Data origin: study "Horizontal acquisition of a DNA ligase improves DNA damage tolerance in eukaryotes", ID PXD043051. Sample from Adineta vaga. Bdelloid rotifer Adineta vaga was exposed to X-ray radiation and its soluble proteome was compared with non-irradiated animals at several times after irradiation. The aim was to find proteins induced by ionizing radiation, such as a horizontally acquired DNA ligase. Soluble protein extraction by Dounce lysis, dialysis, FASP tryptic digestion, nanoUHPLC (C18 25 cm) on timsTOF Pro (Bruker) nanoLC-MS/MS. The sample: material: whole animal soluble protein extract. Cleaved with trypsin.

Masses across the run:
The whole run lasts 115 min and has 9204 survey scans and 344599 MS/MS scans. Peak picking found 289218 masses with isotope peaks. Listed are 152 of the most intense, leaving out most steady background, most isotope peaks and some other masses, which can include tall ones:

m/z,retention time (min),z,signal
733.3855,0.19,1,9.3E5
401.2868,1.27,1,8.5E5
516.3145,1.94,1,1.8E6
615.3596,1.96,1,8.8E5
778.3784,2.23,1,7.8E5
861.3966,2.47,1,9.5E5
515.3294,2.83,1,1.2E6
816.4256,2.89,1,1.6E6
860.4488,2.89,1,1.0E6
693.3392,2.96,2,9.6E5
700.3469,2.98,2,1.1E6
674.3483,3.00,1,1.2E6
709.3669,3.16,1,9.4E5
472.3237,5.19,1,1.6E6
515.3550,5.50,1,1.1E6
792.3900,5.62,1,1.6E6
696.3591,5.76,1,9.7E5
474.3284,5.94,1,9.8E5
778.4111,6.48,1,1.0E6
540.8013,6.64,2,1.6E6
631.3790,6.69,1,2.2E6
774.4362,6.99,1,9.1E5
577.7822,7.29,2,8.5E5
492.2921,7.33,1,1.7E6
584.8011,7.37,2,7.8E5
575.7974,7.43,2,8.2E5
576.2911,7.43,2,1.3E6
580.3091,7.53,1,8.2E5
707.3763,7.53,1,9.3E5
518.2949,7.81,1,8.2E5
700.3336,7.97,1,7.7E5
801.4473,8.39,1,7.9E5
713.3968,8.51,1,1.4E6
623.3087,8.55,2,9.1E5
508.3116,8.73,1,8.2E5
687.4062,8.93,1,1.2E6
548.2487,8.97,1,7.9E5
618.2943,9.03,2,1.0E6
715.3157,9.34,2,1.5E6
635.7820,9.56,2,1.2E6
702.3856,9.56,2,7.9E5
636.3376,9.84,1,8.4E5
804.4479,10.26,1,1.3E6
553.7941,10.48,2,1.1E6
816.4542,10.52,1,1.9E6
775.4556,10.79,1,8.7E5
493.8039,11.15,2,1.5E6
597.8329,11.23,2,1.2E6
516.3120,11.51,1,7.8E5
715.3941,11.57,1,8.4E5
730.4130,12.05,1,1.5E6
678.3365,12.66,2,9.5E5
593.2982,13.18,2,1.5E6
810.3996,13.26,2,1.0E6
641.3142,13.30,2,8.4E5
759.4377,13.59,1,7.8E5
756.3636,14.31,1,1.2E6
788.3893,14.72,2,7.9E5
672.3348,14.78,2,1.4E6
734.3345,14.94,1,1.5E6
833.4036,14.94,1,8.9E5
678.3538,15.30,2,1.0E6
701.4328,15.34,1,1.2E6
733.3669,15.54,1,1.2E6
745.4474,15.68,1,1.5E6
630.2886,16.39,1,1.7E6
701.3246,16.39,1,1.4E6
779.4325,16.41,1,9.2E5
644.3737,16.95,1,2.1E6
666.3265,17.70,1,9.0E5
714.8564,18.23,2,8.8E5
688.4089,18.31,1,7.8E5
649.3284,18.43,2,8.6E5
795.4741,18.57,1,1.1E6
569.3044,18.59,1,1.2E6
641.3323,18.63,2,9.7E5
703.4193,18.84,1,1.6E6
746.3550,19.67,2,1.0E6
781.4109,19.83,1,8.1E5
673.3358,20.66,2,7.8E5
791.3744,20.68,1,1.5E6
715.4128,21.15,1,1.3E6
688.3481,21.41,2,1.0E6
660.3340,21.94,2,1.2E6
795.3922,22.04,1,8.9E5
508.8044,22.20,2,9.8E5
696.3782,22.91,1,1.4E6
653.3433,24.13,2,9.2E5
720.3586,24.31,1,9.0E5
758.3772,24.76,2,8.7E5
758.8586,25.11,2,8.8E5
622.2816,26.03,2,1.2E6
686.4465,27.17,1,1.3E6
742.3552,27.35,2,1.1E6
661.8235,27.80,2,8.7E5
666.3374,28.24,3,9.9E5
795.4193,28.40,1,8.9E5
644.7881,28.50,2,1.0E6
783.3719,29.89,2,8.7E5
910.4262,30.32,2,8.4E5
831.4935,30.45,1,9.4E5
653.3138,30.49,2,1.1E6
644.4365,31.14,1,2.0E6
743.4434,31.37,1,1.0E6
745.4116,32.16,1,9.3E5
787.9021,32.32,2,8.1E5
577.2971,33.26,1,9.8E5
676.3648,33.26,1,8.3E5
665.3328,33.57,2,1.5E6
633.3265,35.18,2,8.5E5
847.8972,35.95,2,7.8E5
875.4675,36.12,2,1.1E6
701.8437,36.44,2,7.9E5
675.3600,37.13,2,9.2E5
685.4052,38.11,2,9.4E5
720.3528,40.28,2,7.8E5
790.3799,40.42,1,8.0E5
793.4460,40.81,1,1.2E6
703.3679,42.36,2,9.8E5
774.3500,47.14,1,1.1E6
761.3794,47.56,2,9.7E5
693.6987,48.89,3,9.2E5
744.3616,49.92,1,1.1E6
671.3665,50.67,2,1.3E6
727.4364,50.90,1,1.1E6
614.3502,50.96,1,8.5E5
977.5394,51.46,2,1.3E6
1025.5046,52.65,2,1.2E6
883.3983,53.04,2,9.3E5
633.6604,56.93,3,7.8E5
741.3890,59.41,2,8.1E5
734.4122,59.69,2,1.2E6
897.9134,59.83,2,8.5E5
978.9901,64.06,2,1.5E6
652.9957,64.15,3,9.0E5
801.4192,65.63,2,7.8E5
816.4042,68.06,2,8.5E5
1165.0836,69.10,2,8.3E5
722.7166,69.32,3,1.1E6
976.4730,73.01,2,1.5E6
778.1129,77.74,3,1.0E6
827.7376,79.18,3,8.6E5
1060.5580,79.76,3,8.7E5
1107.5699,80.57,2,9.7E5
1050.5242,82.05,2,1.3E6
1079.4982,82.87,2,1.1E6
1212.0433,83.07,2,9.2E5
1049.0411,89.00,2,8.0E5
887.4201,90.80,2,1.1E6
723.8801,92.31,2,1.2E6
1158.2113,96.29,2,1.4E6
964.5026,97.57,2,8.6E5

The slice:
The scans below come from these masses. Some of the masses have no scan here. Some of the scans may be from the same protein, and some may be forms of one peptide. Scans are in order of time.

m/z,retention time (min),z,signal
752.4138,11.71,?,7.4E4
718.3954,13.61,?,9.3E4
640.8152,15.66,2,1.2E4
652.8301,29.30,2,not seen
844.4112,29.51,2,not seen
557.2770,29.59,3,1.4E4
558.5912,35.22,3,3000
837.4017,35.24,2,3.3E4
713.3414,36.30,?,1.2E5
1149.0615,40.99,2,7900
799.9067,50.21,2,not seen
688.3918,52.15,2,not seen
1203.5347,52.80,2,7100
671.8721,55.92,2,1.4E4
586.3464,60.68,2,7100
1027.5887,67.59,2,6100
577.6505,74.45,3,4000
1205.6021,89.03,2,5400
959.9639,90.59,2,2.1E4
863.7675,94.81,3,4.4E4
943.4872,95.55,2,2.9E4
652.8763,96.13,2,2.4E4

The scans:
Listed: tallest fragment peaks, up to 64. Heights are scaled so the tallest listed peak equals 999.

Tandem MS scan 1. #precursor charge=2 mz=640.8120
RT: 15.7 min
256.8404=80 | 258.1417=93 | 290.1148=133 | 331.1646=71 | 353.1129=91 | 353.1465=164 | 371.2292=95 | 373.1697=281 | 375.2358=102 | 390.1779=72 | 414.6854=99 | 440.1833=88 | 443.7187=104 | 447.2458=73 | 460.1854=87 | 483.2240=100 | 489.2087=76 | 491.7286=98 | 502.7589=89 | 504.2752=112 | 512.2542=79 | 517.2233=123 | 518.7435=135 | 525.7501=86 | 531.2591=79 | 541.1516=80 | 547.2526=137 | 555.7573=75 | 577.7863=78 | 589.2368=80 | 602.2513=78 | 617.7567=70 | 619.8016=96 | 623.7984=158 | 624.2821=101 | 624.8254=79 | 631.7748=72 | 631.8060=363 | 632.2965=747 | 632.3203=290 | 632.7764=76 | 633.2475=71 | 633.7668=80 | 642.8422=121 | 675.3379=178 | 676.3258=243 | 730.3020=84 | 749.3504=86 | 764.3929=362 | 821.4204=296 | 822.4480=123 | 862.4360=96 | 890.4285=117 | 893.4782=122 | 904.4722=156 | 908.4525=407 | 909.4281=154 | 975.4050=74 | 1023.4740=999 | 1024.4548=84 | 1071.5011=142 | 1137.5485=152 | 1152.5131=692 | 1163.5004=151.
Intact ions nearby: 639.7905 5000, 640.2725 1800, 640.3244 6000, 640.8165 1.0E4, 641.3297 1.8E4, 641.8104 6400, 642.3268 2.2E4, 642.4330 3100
Peak annotations: 375.2358 = y3; 504.2752 = y4; 764.3929 = y6; 821.4204 = y7; 908.4525 = y8; 1023.4740 = y9; 1152.5131 = y10; 258.1417 = b2; 373.1697 = b3; 517.2233 = b5; 890.4285 = y8-H2O; 975.4050 = b9-H2O; 631.8060 = prec-H2O++; 632.2965 = prec-NH3++
Plausible peptides: {"KEDSGPYESLR": "very high, 99%"}
From: Dynactin subunit 1 (EDS130_LOCUS23644, A0A814U5M9, Adineta ricciae)

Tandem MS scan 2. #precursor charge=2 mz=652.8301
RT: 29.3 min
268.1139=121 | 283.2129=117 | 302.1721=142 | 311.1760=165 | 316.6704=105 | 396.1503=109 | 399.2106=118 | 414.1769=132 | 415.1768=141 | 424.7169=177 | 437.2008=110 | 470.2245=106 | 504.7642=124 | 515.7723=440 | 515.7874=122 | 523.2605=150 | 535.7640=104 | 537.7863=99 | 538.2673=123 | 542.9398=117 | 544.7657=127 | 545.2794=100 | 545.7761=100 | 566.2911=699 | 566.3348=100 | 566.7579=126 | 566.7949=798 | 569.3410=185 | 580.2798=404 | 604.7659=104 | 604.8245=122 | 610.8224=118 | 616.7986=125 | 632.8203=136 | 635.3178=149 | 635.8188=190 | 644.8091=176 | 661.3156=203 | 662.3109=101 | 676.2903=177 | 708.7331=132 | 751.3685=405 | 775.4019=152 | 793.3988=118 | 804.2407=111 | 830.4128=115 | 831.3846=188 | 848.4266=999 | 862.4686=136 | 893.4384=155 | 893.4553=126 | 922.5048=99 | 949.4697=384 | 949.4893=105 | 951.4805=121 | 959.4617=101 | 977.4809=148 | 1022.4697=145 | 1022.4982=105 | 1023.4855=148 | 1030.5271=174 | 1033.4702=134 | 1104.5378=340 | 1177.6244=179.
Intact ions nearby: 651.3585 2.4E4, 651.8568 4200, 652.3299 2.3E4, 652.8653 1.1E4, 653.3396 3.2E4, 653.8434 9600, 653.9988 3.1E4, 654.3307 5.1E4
Peak annotations: -
Plausible peptides: none found

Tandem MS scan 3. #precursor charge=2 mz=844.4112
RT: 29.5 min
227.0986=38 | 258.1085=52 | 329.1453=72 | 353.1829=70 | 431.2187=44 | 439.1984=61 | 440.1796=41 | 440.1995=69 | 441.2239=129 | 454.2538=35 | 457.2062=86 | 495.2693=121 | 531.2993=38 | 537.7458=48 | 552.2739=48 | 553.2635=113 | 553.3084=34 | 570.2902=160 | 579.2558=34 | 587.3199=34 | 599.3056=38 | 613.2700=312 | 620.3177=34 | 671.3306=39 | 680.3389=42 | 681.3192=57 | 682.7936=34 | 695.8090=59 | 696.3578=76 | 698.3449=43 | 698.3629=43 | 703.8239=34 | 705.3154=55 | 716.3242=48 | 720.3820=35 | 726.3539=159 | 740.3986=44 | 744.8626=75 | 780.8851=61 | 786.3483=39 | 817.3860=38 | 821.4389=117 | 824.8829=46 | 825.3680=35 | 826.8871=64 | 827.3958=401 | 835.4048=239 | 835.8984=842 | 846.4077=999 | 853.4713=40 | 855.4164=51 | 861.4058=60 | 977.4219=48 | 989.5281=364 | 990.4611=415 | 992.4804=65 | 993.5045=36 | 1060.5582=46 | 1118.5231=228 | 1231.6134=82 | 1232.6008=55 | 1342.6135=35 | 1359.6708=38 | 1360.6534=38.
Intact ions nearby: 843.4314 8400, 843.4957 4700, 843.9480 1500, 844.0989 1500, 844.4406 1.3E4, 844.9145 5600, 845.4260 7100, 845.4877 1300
Peak annotations: 441.2239 = y3; 613.2700 = y5; 726.3539 = y6; 827.3958 = y7; 990.4611 = y8; 1118.5231 = y9; 1231.6134 = y10; 1359.6708 = y11; 680.3389 = y11++; 744.8626 = y12++; 329.1453 = b3; 457.2062 = b4; 570.2902 = b5; 698.3449 = b6; 861.4058 = b7; 671.3306 = y11-H2O++; 439.1984 = b4-H2O; 440.1796 = b4-NH3; 552.2739 = b5-H2O; 553.2635 = b5-NH3; 681.3192 = b6-NH3; 835.4048 = prec-H2O++; 835.8984 = prec-NH3++; 258.1085 = internal EQ
Plausible peptides: {"QAEQLQYTIGDHER": "very high, 99%"}
From: a variant or close relative of Dynactin subunit 1 (EDS130_LOCUS23644, A0A814U5M9, Adineta ricciae)

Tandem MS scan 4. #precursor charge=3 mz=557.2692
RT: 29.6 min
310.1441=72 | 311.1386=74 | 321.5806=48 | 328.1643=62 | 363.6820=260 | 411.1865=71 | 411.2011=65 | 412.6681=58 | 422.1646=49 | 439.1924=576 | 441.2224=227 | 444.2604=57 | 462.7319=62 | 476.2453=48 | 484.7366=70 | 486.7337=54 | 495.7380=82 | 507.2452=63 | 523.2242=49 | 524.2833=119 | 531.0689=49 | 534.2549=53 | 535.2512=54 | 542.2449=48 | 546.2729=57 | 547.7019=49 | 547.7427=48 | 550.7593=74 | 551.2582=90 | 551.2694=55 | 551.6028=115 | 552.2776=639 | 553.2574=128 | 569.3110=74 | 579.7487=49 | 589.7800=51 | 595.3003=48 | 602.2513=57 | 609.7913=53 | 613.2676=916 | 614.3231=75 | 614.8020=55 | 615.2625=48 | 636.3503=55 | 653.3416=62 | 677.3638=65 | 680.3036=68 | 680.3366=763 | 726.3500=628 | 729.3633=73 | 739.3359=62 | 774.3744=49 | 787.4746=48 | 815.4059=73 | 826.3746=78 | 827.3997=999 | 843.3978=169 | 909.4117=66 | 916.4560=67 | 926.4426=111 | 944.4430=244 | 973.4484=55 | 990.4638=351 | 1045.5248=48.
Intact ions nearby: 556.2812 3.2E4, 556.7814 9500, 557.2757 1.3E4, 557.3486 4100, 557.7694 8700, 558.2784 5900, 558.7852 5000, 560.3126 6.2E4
Relative to scan 3, the neutral mass is about 18.02 Da lighter. Shared peaks include scan 3's y3, y5, y6, y7 and y8. Shifted by that mass: scan 3's b4 to 439.1924, b5 to 552.2776, b6 to 680.3366, b7 to 843.3978.
Peak annotations: 441.2224 = y3; 613.2676 = y5; 726.3500 = y6; 363.6820 = y6++; 827.3997 = y7; 990.4638 = y8; 495.7380 = y8++; 311.1386 = b3; 439.1924 = b4; 552.2776 = b5; 680.3366 = b6; 843.3978 = b7; 944.4430 = b8; 973.4484 = y8-NH3; 486.7337 = y8-H2O++; 550.7593 = y9-H2O++; 551.2582 = y9-NH3++; 422.1646 = b4-NH3; 535.2512 = b5-NH3; 826.3746 = b7-NH3; 926.4426 = b8-H2O; 739.3359 = b13-H2O++; 411.2011 = a4; 524.2833 = a5; 815.4059 = a7; 916.4560 = a8; 551.2694 = prec-H2O+++; 551.6028 = prec-NH3+++
Plausible peptides: {"QAE[Dehydrated]QLQYTIGDHER": "moderate, 80%"}
From: a variant or close relative of Dynactin subunit 1 (EDS130_LOCUS23644, A0A814U5M9, Adineta ricciae), if the peptide is right

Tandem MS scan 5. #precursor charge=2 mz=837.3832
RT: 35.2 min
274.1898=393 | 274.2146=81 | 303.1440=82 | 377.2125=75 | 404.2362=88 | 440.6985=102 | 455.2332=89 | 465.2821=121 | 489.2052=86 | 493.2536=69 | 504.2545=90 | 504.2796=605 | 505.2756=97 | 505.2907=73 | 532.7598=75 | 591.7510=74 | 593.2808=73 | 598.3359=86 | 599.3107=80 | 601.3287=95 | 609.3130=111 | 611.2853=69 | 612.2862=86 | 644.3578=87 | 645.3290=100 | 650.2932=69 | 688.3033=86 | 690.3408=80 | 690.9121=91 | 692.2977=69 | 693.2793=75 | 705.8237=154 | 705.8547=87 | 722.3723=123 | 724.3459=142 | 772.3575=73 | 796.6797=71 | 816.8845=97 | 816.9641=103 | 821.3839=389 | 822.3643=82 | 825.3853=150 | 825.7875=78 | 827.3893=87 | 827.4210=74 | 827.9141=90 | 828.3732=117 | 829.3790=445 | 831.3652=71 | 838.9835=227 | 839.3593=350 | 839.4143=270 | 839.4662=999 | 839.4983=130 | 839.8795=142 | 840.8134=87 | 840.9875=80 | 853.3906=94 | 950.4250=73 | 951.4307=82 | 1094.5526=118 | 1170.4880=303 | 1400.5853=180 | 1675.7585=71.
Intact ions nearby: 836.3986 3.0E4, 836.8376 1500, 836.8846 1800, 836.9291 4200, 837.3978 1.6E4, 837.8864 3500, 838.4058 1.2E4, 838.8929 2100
Peak annotations: 274.1898 = y2; 504.2796 = y4; 690.3408 = y6; 821.3839 = y7; 950.4250 = y8; 611.2853 = y10++; 609.3130 = b5; 724.3459 = b6; 853.3906 = b7; 1170.4880 = b10; 1400.5853 = b12; 828.3732 = prec-H2O++; 951.4307 = y8 iso1
Plausible peptides: {"FAAYRDEMADTEVR": "very high, 99%"}
From: Dynactin subunit 1 (EDS130_LOCUS23644, A0A814U5M9, Adineta ricciae)

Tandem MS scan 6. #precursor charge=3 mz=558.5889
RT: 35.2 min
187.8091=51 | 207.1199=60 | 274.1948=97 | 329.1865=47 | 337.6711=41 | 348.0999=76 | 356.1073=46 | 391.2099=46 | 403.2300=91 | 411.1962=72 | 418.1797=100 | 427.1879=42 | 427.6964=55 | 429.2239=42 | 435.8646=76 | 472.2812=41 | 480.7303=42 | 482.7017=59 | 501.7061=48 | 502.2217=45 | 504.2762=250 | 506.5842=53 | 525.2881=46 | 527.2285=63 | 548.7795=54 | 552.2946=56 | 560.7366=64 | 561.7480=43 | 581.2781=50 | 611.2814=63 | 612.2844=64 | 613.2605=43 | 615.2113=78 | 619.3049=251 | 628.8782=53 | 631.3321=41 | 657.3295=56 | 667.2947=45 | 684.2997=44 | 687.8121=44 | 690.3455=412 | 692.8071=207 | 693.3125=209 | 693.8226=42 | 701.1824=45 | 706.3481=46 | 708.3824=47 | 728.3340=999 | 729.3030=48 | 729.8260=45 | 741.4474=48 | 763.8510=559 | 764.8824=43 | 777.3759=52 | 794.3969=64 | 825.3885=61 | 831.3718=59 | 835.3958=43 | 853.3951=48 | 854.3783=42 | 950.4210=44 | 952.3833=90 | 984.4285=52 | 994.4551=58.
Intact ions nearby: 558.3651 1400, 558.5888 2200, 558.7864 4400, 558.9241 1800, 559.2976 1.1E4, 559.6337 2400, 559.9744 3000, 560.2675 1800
Same neutral mass as scan 5, in a different charge state and at about the same time. The peaks in common include that scan's b7, y4, y6, y8 and y10++.
Peak annotations: 403.2300 = y3; 504.2762 = y4; 619.3049 = y5; 690.3455 = y6; 411.1962 = y7++; 950.4210 = y8; 611.2814 = y10++; 692.8071 = y11++; 728.3340 = y12++; 763.8510 = y13++; 853.3951 = b7; 427.1879 = b7++; 984.4285 = b8; 684.2997 = y11-NH3++; 825.3885 = a7; 391.2099 = internal AYR; 693.3125 = y11++ iso1
Plausible peptides: {"FAAYRDEMADTEVR": "very high, 99%"}
From: Dynactin subunit 1 (EDS130_LOCUS23644, A0A814U5M9, Adineta ricciae)

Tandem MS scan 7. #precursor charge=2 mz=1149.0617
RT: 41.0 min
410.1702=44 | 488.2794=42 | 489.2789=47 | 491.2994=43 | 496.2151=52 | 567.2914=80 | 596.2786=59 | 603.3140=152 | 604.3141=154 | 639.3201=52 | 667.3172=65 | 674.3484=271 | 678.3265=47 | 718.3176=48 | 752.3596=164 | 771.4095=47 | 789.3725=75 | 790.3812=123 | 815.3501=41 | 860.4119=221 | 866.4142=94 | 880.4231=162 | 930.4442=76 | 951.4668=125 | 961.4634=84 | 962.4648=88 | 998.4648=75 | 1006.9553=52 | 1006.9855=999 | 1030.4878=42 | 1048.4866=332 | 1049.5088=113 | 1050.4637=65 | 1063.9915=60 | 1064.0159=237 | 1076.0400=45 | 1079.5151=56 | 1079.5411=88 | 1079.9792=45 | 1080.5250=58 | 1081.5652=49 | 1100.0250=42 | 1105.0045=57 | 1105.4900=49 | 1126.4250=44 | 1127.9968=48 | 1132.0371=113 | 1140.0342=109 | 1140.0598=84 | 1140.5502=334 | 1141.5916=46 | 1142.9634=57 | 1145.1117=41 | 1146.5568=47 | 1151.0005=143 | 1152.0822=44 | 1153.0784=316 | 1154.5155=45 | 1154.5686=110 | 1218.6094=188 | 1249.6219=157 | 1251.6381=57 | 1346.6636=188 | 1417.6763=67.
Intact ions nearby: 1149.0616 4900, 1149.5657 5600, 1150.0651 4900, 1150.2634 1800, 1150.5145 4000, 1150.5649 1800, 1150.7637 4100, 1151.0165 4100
Peak annotations: 488.2794 = y4; 603.3140 = y5; 674.3484 = y6; 789.3725 = y7; 860.4119 = y8; 961.4634 = y9; 1048.4866 = y10; 1218.6094 = y12; 1346.6636 = y13; 1417.6763 = y14; 1006.9855 = y20++; 1064.0159 = y21++; 567.2914 = b6; 752.3596 = b8; 880.4231 = b9; 951.4668 = b10; 1079.5151 = b11; 1249.6219 = b13; 1030.4878 = y10-H2O; 998.4648 = y20-NH3++; 1140.0598 = prec-H2O++; 1140.5502 = prec-NH3++; 596.2786 = internal PGQGQQ; 962.4648 = y9 iso1; 1080.5250 = b11 iso1
Plausible peptides: {"VANPGQGQQAQAVSTADADLEAR": "very high, 99%"}
From: Uncharacterized protein (EDS130_LOCUS22010, A0A813Q1K9, Adineta ricciae)

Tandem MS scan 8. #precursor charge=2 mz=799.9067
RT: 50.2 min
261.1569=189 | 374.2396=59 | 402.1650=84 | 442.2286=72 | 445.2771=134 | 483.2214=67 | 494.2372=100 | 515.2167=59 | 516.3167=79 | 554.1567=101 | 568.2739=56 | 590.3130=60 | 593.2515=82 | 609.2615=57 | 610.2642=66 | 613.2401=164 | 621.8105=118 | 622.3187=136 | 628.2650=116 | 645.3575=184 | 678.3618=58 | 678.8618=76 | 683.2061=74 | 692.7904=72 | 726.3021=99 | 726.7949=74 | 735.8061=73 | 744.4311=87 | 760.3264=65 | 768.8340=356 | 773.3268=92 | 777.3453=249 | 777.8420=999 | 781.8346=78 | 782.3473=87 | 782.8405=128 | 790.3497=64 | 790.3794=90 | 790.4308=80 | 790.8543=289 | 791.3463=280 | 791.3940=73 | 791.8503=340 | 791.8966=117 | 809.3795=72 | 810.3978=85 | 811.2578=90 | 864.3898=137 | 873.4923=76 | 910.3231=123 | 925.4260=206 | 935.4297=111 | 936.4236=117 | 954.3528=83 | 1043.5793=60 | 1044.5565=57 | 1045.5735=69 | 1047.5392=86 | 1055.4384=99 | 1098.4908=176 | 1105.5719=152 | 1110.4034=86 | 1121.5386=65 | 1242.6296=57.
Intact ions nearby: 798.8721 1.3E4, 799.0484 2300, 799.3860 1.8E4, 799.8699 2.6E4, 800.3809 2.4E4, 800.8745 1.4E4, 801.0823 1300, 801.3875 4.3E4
Peak annotations: 590.3130 = y5; 790.4308 = y7; 1105.5719 = y10; 1242.6296 = y11; 678.3618 = y12++; 494.2372 = b4; 609.2615 = b5; 809.3795 = b7; 791.3940 = prec-NH3++; 678.8618 = y12++ iso1; 791.8966 = prec-NH3++ iso1
Plausible peptides: {"DQLHDSLSLNTLDK": "high, 90%"}
From: Dynactin subunit 1 (EDS130_LOCUS23644, A0A814U5M9, Adineta ricciae)

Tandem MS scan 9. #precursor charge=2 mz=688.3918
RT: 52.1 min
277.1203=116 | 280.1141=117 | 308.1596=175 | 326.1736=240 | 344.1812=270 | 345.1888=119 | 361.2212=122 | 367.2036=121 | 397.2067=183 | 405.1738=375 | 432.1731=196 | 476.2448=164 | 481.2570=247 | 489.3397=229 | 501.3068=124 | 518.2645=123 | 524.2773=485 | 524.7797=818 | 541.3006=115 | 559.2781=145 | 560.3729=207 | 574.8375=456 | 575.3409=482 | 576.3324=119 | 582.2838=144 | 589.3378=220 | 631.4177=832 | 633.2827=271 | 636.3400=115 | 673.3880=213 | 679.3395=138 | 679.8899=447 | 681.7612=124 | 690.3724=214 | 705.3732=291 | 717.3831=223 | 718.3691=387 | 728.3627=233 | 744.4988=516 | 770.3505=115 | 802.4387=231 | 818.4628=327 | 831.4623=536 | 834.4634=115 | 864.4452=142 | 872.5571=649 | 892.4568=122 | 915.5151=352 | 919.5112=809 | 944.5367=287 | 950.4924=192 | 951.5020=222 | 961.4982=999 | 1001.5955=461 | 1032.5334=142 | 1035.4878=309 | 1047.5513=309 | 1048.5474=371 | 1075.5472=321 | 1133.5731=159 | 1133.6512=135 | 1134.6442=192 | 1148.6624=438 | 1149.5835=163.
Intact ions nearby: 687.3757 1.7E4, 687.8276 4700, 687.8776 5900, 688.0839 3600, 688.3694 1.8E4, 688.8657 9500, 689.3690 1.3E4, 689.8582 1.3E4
Peak annotations: 576.3324 = y5; 705.3732 = y6; 818.4628 = y7; 919.5112 = y8; 1133.6512 = y10; 344.1812 = b3; 326.1736 = b3-H2O
Plausible peptides: {"LETITLENTTLK": "high, 90%"}
From: Dynactin subunit 1 (EDS130_LOCUS23644, A0A814U5M9, Adineta ricciae)

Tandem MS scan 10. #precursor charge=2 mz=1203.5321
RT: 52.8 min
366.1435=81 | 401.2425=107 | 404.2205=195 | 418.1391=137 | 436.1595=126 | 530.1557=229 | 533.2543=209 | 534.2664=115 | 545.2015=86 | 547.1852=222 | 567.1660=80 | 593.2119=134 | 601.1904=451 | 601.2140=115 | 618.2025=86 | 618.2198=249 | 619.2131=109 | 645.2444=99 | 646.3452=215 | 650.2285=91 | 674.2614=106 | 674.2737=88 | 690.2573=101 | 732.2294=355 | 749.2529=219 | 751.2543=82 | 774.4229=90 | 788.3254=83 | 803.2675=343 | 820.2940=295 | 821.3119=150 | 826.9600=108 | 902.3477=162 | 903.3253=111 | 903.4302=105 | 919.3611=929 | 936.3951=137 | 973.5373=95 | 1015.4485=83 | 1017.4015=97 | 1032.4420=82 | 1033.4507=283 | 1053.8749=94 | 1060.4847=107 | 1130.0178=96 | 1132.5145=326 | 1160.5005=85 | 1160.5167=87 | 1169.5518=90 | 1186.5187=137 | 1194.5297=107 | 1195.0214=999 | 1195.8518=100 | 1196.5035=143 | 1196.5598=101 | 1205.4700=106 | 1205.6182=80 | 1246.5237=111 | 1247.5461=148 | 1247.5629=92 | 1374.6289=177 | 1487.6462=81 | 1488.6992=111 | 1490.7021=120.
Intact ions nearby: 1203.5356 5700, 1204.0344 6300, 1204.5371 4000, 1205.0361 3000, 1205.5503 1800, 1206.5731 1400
Peak annotations: 404.2205 = y3; 533.2543 = y4; 646.3452 = y5; 903.4302 = y7; 1132.5145 = y9; 1374.6289 = y11; 418.1391 = b3; 547.1852 = b4; 618.2198 = b5; 749.2529 = b6; 820.2940 = b7; 919.3611 = b8; 1032.4420 = b9; 1160.5005 = b10; 530.1557 = b4-NH3; 601.1904 = b5-NH3; 732.2294 = b6-NH3; 803.2675 = b7-NH3; 902.3477 = b8-NH3; 1194.5297 = prec-H2O++; 1195.0214 = prec-NH3++
Plausible peptides: {"QC[Carbamidomethyl]EEAMAVLQNDNEQLEQEK": "very high, 99%"}
From: Dynactin subunit 1 (EDS130_LOCUS23644, A0A814U5M9, Adineta ricciae)

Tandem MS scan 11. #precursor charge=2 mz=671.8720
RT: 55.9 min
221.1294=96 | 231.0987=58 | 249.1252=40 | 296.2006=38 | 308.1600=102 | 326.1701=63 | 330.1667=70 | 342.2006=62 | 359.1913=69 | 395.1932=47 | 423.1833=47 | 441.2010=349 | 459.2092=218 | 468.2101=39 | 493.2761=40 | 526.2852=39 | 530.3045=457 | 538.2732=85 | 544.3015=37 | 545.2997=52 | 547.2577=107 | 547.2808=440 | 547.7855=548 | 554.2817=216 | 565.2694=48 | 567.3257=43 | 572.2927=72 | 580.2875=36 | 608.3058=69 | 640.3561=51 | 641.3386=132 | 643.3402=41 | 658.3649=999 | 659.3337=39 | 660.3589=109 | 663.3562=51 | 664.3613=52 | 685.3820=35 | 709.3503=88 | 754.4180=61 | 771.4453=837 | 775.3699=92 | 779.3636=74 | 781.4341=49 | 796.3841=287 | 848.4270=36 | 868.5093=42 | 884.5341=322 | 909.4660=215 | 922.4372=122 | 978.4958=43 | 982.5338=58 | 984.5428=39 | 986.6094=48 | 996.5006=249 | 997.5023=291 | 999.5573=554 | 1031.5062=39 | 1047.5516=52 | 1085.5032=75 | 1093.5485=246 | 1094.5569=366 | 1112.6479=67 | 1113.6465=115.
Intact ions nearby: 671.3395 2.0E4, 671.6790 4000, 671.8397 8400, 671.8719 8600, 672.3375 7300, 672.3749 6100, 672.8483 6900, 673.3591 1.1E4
Peak annotations: 530.3045 = y4; 658.3649 = y5; 771.4453 = y6; 884.5341 = y7; 999.5573 = y8; 1112.6479 = y9; 231.0987 = b2; 459.2092 = b4; 572.2927 = b5; 685.3820 = b6; 641.3386 = y5-NH3; 754.4180 = y6-NH3; 982.5338 = y8-NH3; 326.1701 = b3-H2O; 441.2010 = b4-H2O; 554.2817 = b5-H2O; 909.4660 = b8-H2O; 544.3015 = a5; 663.3562 = prec-NH3++; 330.1667 = internal TID; 342.2006 = internal IDL
Plausible peptides: {"ETIDLLQNQIR": "very high, 99%"}
From: Dynactin subunit 1 (EDS130_LOCUS23644, A0A814U5M9, Adineta ricciae)

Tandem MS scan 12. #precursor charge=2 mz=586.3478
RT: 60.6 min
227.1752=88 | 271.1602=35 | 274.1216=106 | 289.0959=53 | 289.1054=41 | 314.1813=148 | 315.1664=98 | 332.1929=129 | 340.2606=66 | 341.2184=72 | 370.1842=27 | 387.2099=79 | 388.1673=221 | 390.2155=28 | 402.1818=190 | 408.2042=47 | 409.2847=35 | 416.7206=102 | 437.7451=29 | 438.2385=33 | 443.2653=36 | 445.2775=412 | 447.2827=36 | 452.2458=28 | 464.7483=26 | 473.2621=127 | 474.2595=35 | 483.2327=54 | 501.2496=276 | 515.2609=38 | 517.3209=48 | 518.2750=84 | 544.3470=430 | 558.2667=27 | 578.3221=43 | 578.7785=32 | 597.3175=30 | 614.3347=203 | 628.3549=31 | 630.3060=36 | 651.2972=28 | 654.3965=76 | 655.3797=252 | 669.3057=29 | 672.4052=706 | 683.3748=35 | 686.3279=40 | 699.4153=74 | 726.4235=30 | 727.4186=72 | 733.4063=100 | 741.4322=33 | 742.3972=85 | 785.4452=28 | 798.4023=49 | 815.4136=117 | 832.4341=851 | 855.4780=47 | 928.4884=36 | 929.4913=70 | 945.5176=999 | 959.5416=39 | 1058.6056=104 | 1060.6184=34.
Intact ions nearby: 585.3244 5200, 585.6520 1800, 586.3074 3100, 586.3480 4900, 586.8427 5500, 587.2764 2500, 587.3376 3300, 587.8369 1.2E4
Peak annotations: 332.1929 = y3; 445.2775 = y4; 544.3470 = y5; 672.4052 = y6; 832.4341 = y7; 416.7206 = y7++; 945.5176 = y8; 473.2621 = y8++; 1058.6056 = y9; 227.1752 = b2; 340.2606 = b3; 628.3549 = b5; 727.4186 = b6; 314.1813 = y3-H2O; 315.1664 = y3-NH3; 655.3797 = y6-NH3; 815.4136 = y7-NH3; 408.2042 = y7-NH3++; 928.4884 = y8-NH3; 464.7483 = y8-NH3++; 274.1216 = internal LC[Carbamidomethyl]; 289.0959 = internal C[Carbamidomethyl]Q; 341.2184 = internal QVL; 387.2099 = internal LLC[Carbamidomethyl]; 388.1673 = internal C[Carbamidomethyl]QV; 402.1818 = internal LC[Carbamidomethyl]Q; 501.2496 = internal LC[Carbamidomethyl]QV
Plausible peptides: {"LLLC[Carbamidomethyl]QVLQGK": "very high, 99%"}
From: Poly [ADP-ribose] polymerase (JYZ213_LOCUS19063, A0A814KZI2, Adineta steineri)

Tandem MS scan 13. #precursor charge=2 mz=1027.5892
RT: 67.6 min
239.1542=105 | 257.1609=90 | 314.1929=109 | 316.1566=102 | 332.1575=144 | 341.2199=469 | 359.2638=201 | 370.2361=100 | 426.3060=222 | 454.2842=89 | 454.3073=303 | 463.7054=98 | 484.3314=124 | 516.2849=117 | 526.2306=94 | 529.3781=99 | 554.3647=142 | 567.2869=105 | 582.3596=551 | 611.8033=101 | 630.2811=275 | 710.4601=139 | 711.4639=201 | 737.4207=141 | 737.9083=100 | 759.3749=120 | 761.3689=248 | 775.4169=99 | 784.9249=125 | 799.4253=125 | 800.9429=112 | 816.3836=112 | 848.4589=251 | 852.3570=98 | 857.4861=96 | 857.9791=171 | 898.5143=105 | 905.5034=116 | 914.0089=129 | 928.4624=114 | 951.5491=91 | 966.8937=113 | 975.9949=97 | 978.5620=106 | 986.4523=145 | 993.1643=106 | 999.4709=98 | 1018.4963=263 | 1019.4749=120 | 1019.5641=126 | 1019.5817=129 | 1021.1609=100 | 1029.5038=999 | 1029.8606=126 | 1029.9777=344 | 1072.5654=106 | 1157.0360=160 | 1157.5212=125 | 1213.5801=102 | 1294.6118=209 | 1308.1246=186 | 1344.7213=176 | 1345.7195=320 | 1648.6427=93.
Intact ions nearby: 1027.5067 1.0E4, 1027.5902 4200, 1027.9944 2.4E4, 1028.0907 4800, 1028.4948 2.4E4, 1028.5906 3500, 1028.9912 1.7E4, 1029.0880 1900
Peak annotations: 359.2638 = y3; 529.3781 = y5; 1344.7213 = y13; 800.9429 = y15++; 857.4861 = y16++; 914.0089 = y17++; 341.2199 = b3; 454.3073 = b4; 582.3596 = b5; 710.4601 = b6; 951.5491 = b9; 848.4589 = b16++; 905.5034 = y17-NH3++; 426.3060 = a4; 554.3647 = a5
Plausible peptides: {"VQLLQKPGSDQSPFAVLVK": "high, 90%"}
From: Dynactin subunit 1 (EDS130_LOCUS23644, A0A814U5M9, Adineta ricciae)
Probably mixed in: MC[Carbamidomethyl]AATLLFEGTTNEVNQR [z=2] - 759.3749 = y6; 761.3689 = b7; 1018.4963 = y9; 1294.6118 = y11

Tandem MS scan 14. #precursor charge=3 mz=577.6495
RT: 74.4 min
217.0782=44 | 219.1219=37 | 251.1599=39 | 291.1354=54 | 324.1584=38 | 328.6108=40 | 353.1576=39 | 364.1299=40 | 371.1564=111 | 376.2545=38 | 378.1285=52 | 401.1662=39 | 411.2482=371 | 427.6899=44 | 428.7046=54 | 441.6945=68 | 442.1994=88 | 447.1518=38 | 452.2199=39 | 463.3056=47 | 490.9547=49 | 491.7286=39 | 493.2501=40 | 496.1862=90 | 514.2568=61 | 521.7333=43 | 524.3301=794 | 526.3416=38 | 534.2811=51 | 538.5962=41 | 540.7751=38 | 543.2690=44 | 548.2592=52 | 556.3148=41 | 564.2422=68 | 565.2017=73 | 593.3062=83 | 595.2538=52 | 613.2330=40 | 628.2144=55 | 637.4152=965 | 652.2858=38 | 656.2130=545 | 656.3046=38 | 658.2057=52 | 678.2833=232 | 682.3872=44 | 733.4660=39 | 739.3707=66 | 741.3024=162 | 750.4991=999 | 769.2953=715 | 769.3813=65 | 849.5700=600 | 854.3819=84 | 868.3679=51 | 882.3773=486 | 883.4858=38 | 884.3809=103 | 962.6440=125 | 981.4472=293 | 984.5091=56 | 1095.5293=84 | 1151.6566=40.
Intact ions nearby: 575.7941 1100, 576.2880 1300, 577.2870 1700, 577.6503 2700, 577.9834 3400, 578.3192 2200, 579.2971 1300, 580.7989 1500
Peak annotations: 411.2482 = y3; 524.3301 = y4; 637.4152 = y5; 750.4991 = y6; 849.5700 = y7; 962.6440 = y8; 496.1862 = b5; 656.2130 = b6; 328.6108 = b6++; 769.2953 = b7; 882.3773 = b8; 441.6945 = b8++; 981.4472 = b9; 733.4660 = y6-NH3; 628.2144 = a6; 741.3024 = a7; 854.3819 = a8; 463.3056 = internal LLVH
Plausible peptides: {"GADHDC[Carbamidomethyl]ILVLLLVHR": "very high, 99%"}
From: Dynactin subunit 1 (EDS130_LOCUS23644, A0A814U5M9, Adineta ricciae)

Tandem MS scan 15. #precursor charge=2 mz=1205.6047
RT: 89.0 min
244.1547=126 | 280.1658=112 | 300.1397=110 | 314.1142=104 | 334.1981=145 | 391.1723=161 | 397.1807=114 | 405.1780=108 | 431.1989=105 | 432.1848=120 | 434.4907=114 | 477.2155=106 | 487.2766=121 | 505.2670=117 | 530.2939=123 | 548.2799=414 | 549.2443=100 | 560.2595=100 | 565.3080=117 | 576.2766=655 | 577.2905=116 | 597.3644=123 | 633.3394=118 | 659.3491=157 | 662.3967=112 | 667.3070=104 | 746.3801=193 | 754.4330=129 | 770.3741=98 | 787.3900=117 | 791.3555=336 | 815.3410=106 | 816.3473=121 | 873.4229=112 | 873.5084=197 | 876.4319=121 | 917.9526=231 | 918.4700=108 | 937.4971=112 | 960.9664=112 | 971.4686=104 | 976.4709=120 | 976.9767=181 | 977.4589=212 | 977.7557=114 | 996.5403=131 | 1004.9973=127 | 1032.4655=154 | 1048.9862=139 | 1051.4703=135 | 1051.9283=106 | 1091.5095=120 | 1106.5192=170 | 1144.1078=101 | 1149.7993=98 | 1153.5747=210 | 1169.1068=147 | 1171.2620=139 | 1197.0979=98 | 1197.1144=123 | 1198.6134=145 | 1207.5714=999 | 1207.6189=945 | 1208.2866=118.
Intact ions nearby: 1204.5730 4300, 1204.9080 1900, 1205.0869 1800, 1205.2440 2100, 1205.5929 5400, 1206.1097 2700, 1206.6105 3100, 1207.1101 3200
Peak annotations: -
Plausible peptides: none found

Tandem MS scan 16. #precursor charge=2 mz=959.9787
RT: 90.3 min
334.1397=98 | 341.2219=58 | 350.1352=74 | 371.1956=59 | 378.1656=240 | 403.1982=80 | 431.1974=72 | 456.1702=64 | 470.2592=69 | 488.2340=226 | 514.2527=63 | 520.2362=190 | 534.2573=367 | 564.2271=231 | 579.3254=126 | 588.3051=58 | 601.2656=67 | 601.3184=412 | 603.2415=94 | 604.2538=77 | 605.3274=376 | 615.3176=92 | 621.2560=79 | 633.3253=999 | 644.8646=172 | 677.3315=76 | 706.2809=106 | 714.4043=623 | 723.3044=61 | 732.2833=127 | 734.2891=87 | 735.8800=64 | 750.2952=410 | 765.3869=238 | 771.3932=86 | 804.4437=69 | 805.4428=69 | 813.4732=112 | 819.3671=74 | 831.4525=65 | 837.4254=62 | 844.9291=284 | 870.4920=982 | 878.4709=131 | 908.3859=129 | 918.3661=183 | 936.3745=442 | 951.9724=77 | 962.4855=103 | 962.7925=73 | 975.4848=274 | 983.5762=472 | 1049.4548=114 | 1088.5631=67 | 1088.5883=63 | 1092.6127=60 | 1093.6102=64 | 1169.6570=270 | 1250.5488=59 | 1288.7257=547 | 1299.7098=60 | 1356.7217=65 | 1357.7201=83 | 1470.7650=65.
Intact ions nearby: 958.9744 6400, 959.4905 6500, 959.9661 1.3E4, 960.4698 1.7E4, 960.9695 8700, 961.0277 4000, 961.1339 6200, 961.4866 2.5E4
Peak annotations: 488.2340 = y4; 601.3184 = y5; 714.4043 = y6; 813.4732 = y7; 870.4920 = y8; 983.5762 = y9; 1169.6570 = y10; 1470.7650 = y13; 735.8800 = y13++; 771.3932 = y14++; 844.9291 = y15++; 378.1656 = b3; 564.2271 = b5; 621.2560 = b6; 750.2952 = b7; 936.3745 = b8; 1049.4548 = b9; 431.1974 = b4-H2O; 603.2415 = b6-H2O; 732.2833 = b7-H2O; 918.3661 = b8-H2O; 334.1397 = internal FAD
Plausible peptides: {"TEFADGEWIGVILDEPK": "very high, 99%"}
From: Dynactin subunit 1 (EDS130_LOCUS23644, A0A814U5M9, Adineta ricciae)

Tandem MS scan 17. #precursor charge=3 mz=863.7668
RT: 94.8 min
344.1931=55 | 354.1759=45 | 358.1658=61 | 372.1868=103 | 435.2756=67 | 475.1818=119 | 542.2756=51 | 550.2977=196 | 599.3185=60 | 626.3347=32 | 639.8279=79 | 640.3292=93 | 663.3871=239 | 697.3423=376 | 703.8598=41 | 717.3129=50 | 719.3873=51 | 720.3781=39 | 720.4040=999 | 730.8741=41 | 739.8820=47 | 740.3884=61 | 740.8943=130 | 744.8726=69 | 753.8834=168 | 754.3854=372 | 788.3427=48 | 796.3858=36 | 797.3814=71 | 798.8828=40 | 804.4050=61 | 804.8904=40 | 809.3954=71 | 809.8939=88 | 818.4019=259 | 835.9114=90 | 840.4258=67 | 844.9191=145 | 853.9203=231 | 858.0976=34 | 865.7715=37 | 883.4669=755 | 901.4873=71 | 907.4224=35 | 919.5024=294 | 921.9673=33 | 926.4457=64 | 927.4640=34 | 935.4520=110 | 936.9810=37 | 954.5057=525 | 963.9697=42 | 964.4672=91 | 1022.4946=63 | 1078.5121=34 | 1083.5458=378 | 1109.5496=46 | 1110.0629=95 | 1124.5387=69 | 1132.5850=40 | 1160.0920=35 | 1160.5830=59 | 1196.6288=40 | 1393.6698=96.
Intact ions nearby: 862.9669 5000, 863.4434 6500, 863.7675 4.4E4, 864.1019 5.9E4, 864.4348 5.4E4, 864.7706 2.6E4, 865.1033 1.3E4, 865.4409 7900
Peak annotations: -
Plausible peptides: none found

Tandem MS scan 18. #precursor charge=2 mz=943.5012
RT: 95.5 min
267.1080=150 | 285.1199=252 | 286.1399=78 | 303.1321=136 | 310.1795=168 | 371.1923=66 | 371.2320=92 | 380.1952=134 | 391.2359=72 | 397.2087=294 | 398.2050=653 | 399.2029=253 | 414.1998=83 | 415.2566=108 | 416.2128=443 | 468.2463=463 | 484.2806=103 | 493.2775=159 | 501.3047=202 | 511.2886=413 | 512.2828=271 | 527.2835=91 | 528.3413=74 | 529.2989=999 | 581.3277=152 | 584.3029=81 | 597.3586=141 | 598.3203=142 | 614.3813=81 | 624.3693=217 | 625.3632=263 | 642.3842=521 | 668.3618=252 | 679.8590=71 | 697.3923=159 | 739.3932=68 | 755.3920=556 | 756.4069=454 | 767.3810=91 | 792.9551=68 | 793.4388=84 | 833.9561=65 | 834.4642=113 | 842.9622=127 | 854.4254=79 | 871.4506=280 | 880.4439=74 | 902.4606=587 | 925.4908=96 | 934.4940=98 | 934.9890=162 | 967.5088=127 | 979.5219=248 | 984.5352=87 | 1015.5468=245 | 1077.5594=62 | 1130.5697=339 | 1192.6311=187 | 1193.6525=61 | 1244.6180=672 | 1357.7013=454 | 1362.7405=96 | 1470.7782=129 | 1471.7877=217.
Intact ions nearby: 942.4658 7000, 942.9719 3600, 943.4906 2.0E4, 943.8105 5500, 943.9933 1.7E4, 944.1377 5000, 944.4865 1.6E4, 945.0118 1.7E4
Peak annotations: 310.1795 = y2; 397.2087 = y3; 468.2463 = y4; 581.3277 = y5; 668.3618 = y6; 755.3920 = y7; 902.4606 = y8; 1015.5468 = y9; 1130.5697 = y10; 1244.6180 = y11; 1357.7013 = y12; 1470.7782 = y13; 842.9622 = y15++; 303.1321 = b3; 416.2128 = b4; 529.2989 = b5; 642.3842 = b6; 871.4506 = b8; 984.5352 = b9; 833.9561 = y15-H2O++; 285.1199 = b3-H2O; 398.2050 = b4-H2O; 511.2886 = b5-H2O; 624.3693 = b6-H2O; 625.3632 = b6-NH3; 739.3932 = b7-NH3; 854.4254 = b8-NH3; 967.5088 = b9-NH3; 1471.7877 = b14-H2O; 501.3047 = a5; 934.4940 = prec-H2O++; 934.9890 = prec-NH3++; 415.2566 = internal STLL; 834.4642 = y15-H2O++ iso1
Plausible peptides: {"NSTLLLNDLFSSIASYK": "very high, 99%"}
From: Dynactin subunit 1 (EDS130_LOCUS23644, A0A814U5M9, Adineta ricciae)

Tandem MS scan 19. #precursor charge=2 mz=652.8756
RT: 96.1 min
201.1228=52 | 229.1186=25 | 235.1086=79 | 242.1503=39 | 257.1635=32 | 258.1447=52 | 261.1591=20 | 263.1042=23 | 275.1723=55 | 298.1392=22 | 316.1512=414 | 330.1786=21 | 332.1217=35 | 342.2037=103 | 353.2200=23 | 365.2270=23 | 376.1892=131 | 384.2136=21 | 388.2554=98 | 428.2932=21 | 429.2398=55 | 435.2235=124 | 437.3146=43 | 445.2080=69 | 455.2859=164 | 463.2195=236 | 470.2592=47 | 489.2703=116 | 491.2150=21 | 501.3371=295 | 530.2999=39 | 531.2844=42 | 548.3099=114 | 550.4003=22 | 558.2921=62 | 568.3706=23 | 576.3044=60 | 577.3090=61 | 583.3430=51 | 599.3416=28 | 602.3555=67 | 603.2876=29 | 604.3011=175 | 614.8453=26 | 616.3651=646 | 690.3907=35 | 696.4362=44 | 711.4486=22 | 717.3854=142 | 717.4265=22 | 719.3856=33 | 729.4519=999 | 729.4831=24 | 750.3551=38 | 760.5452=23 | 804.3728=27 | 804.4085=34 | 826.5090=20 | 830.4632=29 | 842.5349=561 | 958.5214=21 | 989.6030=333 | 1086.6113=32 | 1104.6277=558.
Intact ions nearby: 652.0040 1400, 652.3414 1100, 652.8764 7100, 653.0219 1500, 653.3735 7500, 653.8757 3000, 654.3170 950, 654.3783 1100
Peak annotations: 275.1723 = y2; 388.2554 = y3; 501.3371 = y4; 616.3651 = y5; 729.4519 = y6; 365.2270 = y6++; 842.5349 = y7; 989.6030 = y8; 1104.6277 = y9; 201.1228 = b2; 316.1512 = b3; 463.2195 = b4; 576.3044 = b5; 804.4085 = b7; 258.1447 = y2-NH3; 599.3416 = y5-NH3; 711.4486 = y6-H2O; 1086.6113 = y9-H2O; 298.1392 = b3-H2O; 445.2080 = b4-H2O; 558.2921 = b5-H2O; 435.2235 = a4; 548.3099 = a5; 229.1186 = internal LD; 235.1086 = internal DF-CO; 242.1503 = internal LQ; 261.1591 = internal FL; 263.1042 = internal DF; 342.2037 = internal LID; 376.1892 = internal LDF; 455.2859 = internal LIDL; 470.2592 = internal DLLQ; 489.2703 = internal LDFL
Plausible peptides: {"SLDFLIDLLQK": "very high, 99%"}
From: Dynactin subunit 1 (EDS130_LOCUS23644, A0A814U5M9, Adineta ricciae)

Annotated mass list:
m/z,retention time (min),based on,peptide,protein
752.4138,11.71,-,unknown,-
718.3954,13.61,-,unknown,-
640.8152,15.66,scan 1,KEDSGPYESLR,Dynactin subunit 1 (A0A814U5M9)
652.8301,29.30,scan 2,unknown,-
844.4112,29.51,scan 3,QAEQLQYTIGDHER,a variant or close relative of Dynactin subunit 1 (A0A814U5M9)
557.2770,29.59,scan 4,QAE[Dehydrated]QLQYTIGDHER (uncertain),"a variant or close relative of Dynactin subunit 1 (A0A814U5M9), if the peptide is right"
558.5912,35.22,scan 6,FAAYRDEMADTEVR,Dynactin subunit 1 (A0A814U5M9)
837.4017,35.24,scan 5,FAAYRDEMADTEVR,Dynactin subunit 1 (A0A814U5M9)
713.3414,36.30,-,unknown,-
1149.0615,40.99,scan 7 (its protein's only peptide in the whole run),VANPGQGQQAQAVSTADADLEAR,Uncharacterized protein (A0A813Q1K9) (rests on one peptide)
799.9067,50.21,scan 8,DQLHDSLSLNTLDK,Dynactin subunit 1 (A0A814U5M9)
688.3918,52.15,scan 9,LETITLENTTLK,Dynactin subunit 1 (A0A814U5M9)
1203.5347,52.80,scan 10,QC[Carbamidomethyl]EEAMAVLQNDNEQLEQEK,Dynactin subunit 1 (A0A814U5M9)
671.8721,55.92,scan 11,ETIDLLQNQIR,Dynactin subunit 1 (A0A814U5M9)
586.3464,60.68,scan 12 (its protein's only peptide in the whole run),LLLC[Carbamidomethyl]QVLQGK,Poly [ADP-ribose] polymerase (A0A814KZI2) (rests on one peptide)
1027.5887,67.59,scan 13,VQLLQKPGSDQSPFAVLVK,Dynactin subunit 1 (A0A814U5M9)
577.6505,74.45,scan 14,GADHDC[Carbamidomethyl]ILVLLLVHR,Dynactin subunit 1 (A0A814U5M9)
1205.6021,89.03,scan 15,unknown,-
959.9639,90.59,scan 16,TEFADGEWIGVILDEPK,Dynactin subunit 1 (A0A814U5M9)
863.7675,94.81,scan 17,unknown,-
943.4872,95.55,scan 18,NSTLLLNDLFSSIASYK,Dynactin subunit 1 (A0A814U5M9)
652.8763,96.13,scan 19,SLDFLIDLLQK,Dynactin subunit 1 (A0A814U5M9)

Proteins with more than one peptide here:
- Scans 1, 3, 5, 6, 8, 9, 10, 11, 13, 14, 16, 18 and 19: 12 peptides of Dynactin subunit 1 (EDS130_LOCUS23644, A0A814U5M9, Adineta ricciae) or of its close relatives. Scan 4 may belong here too.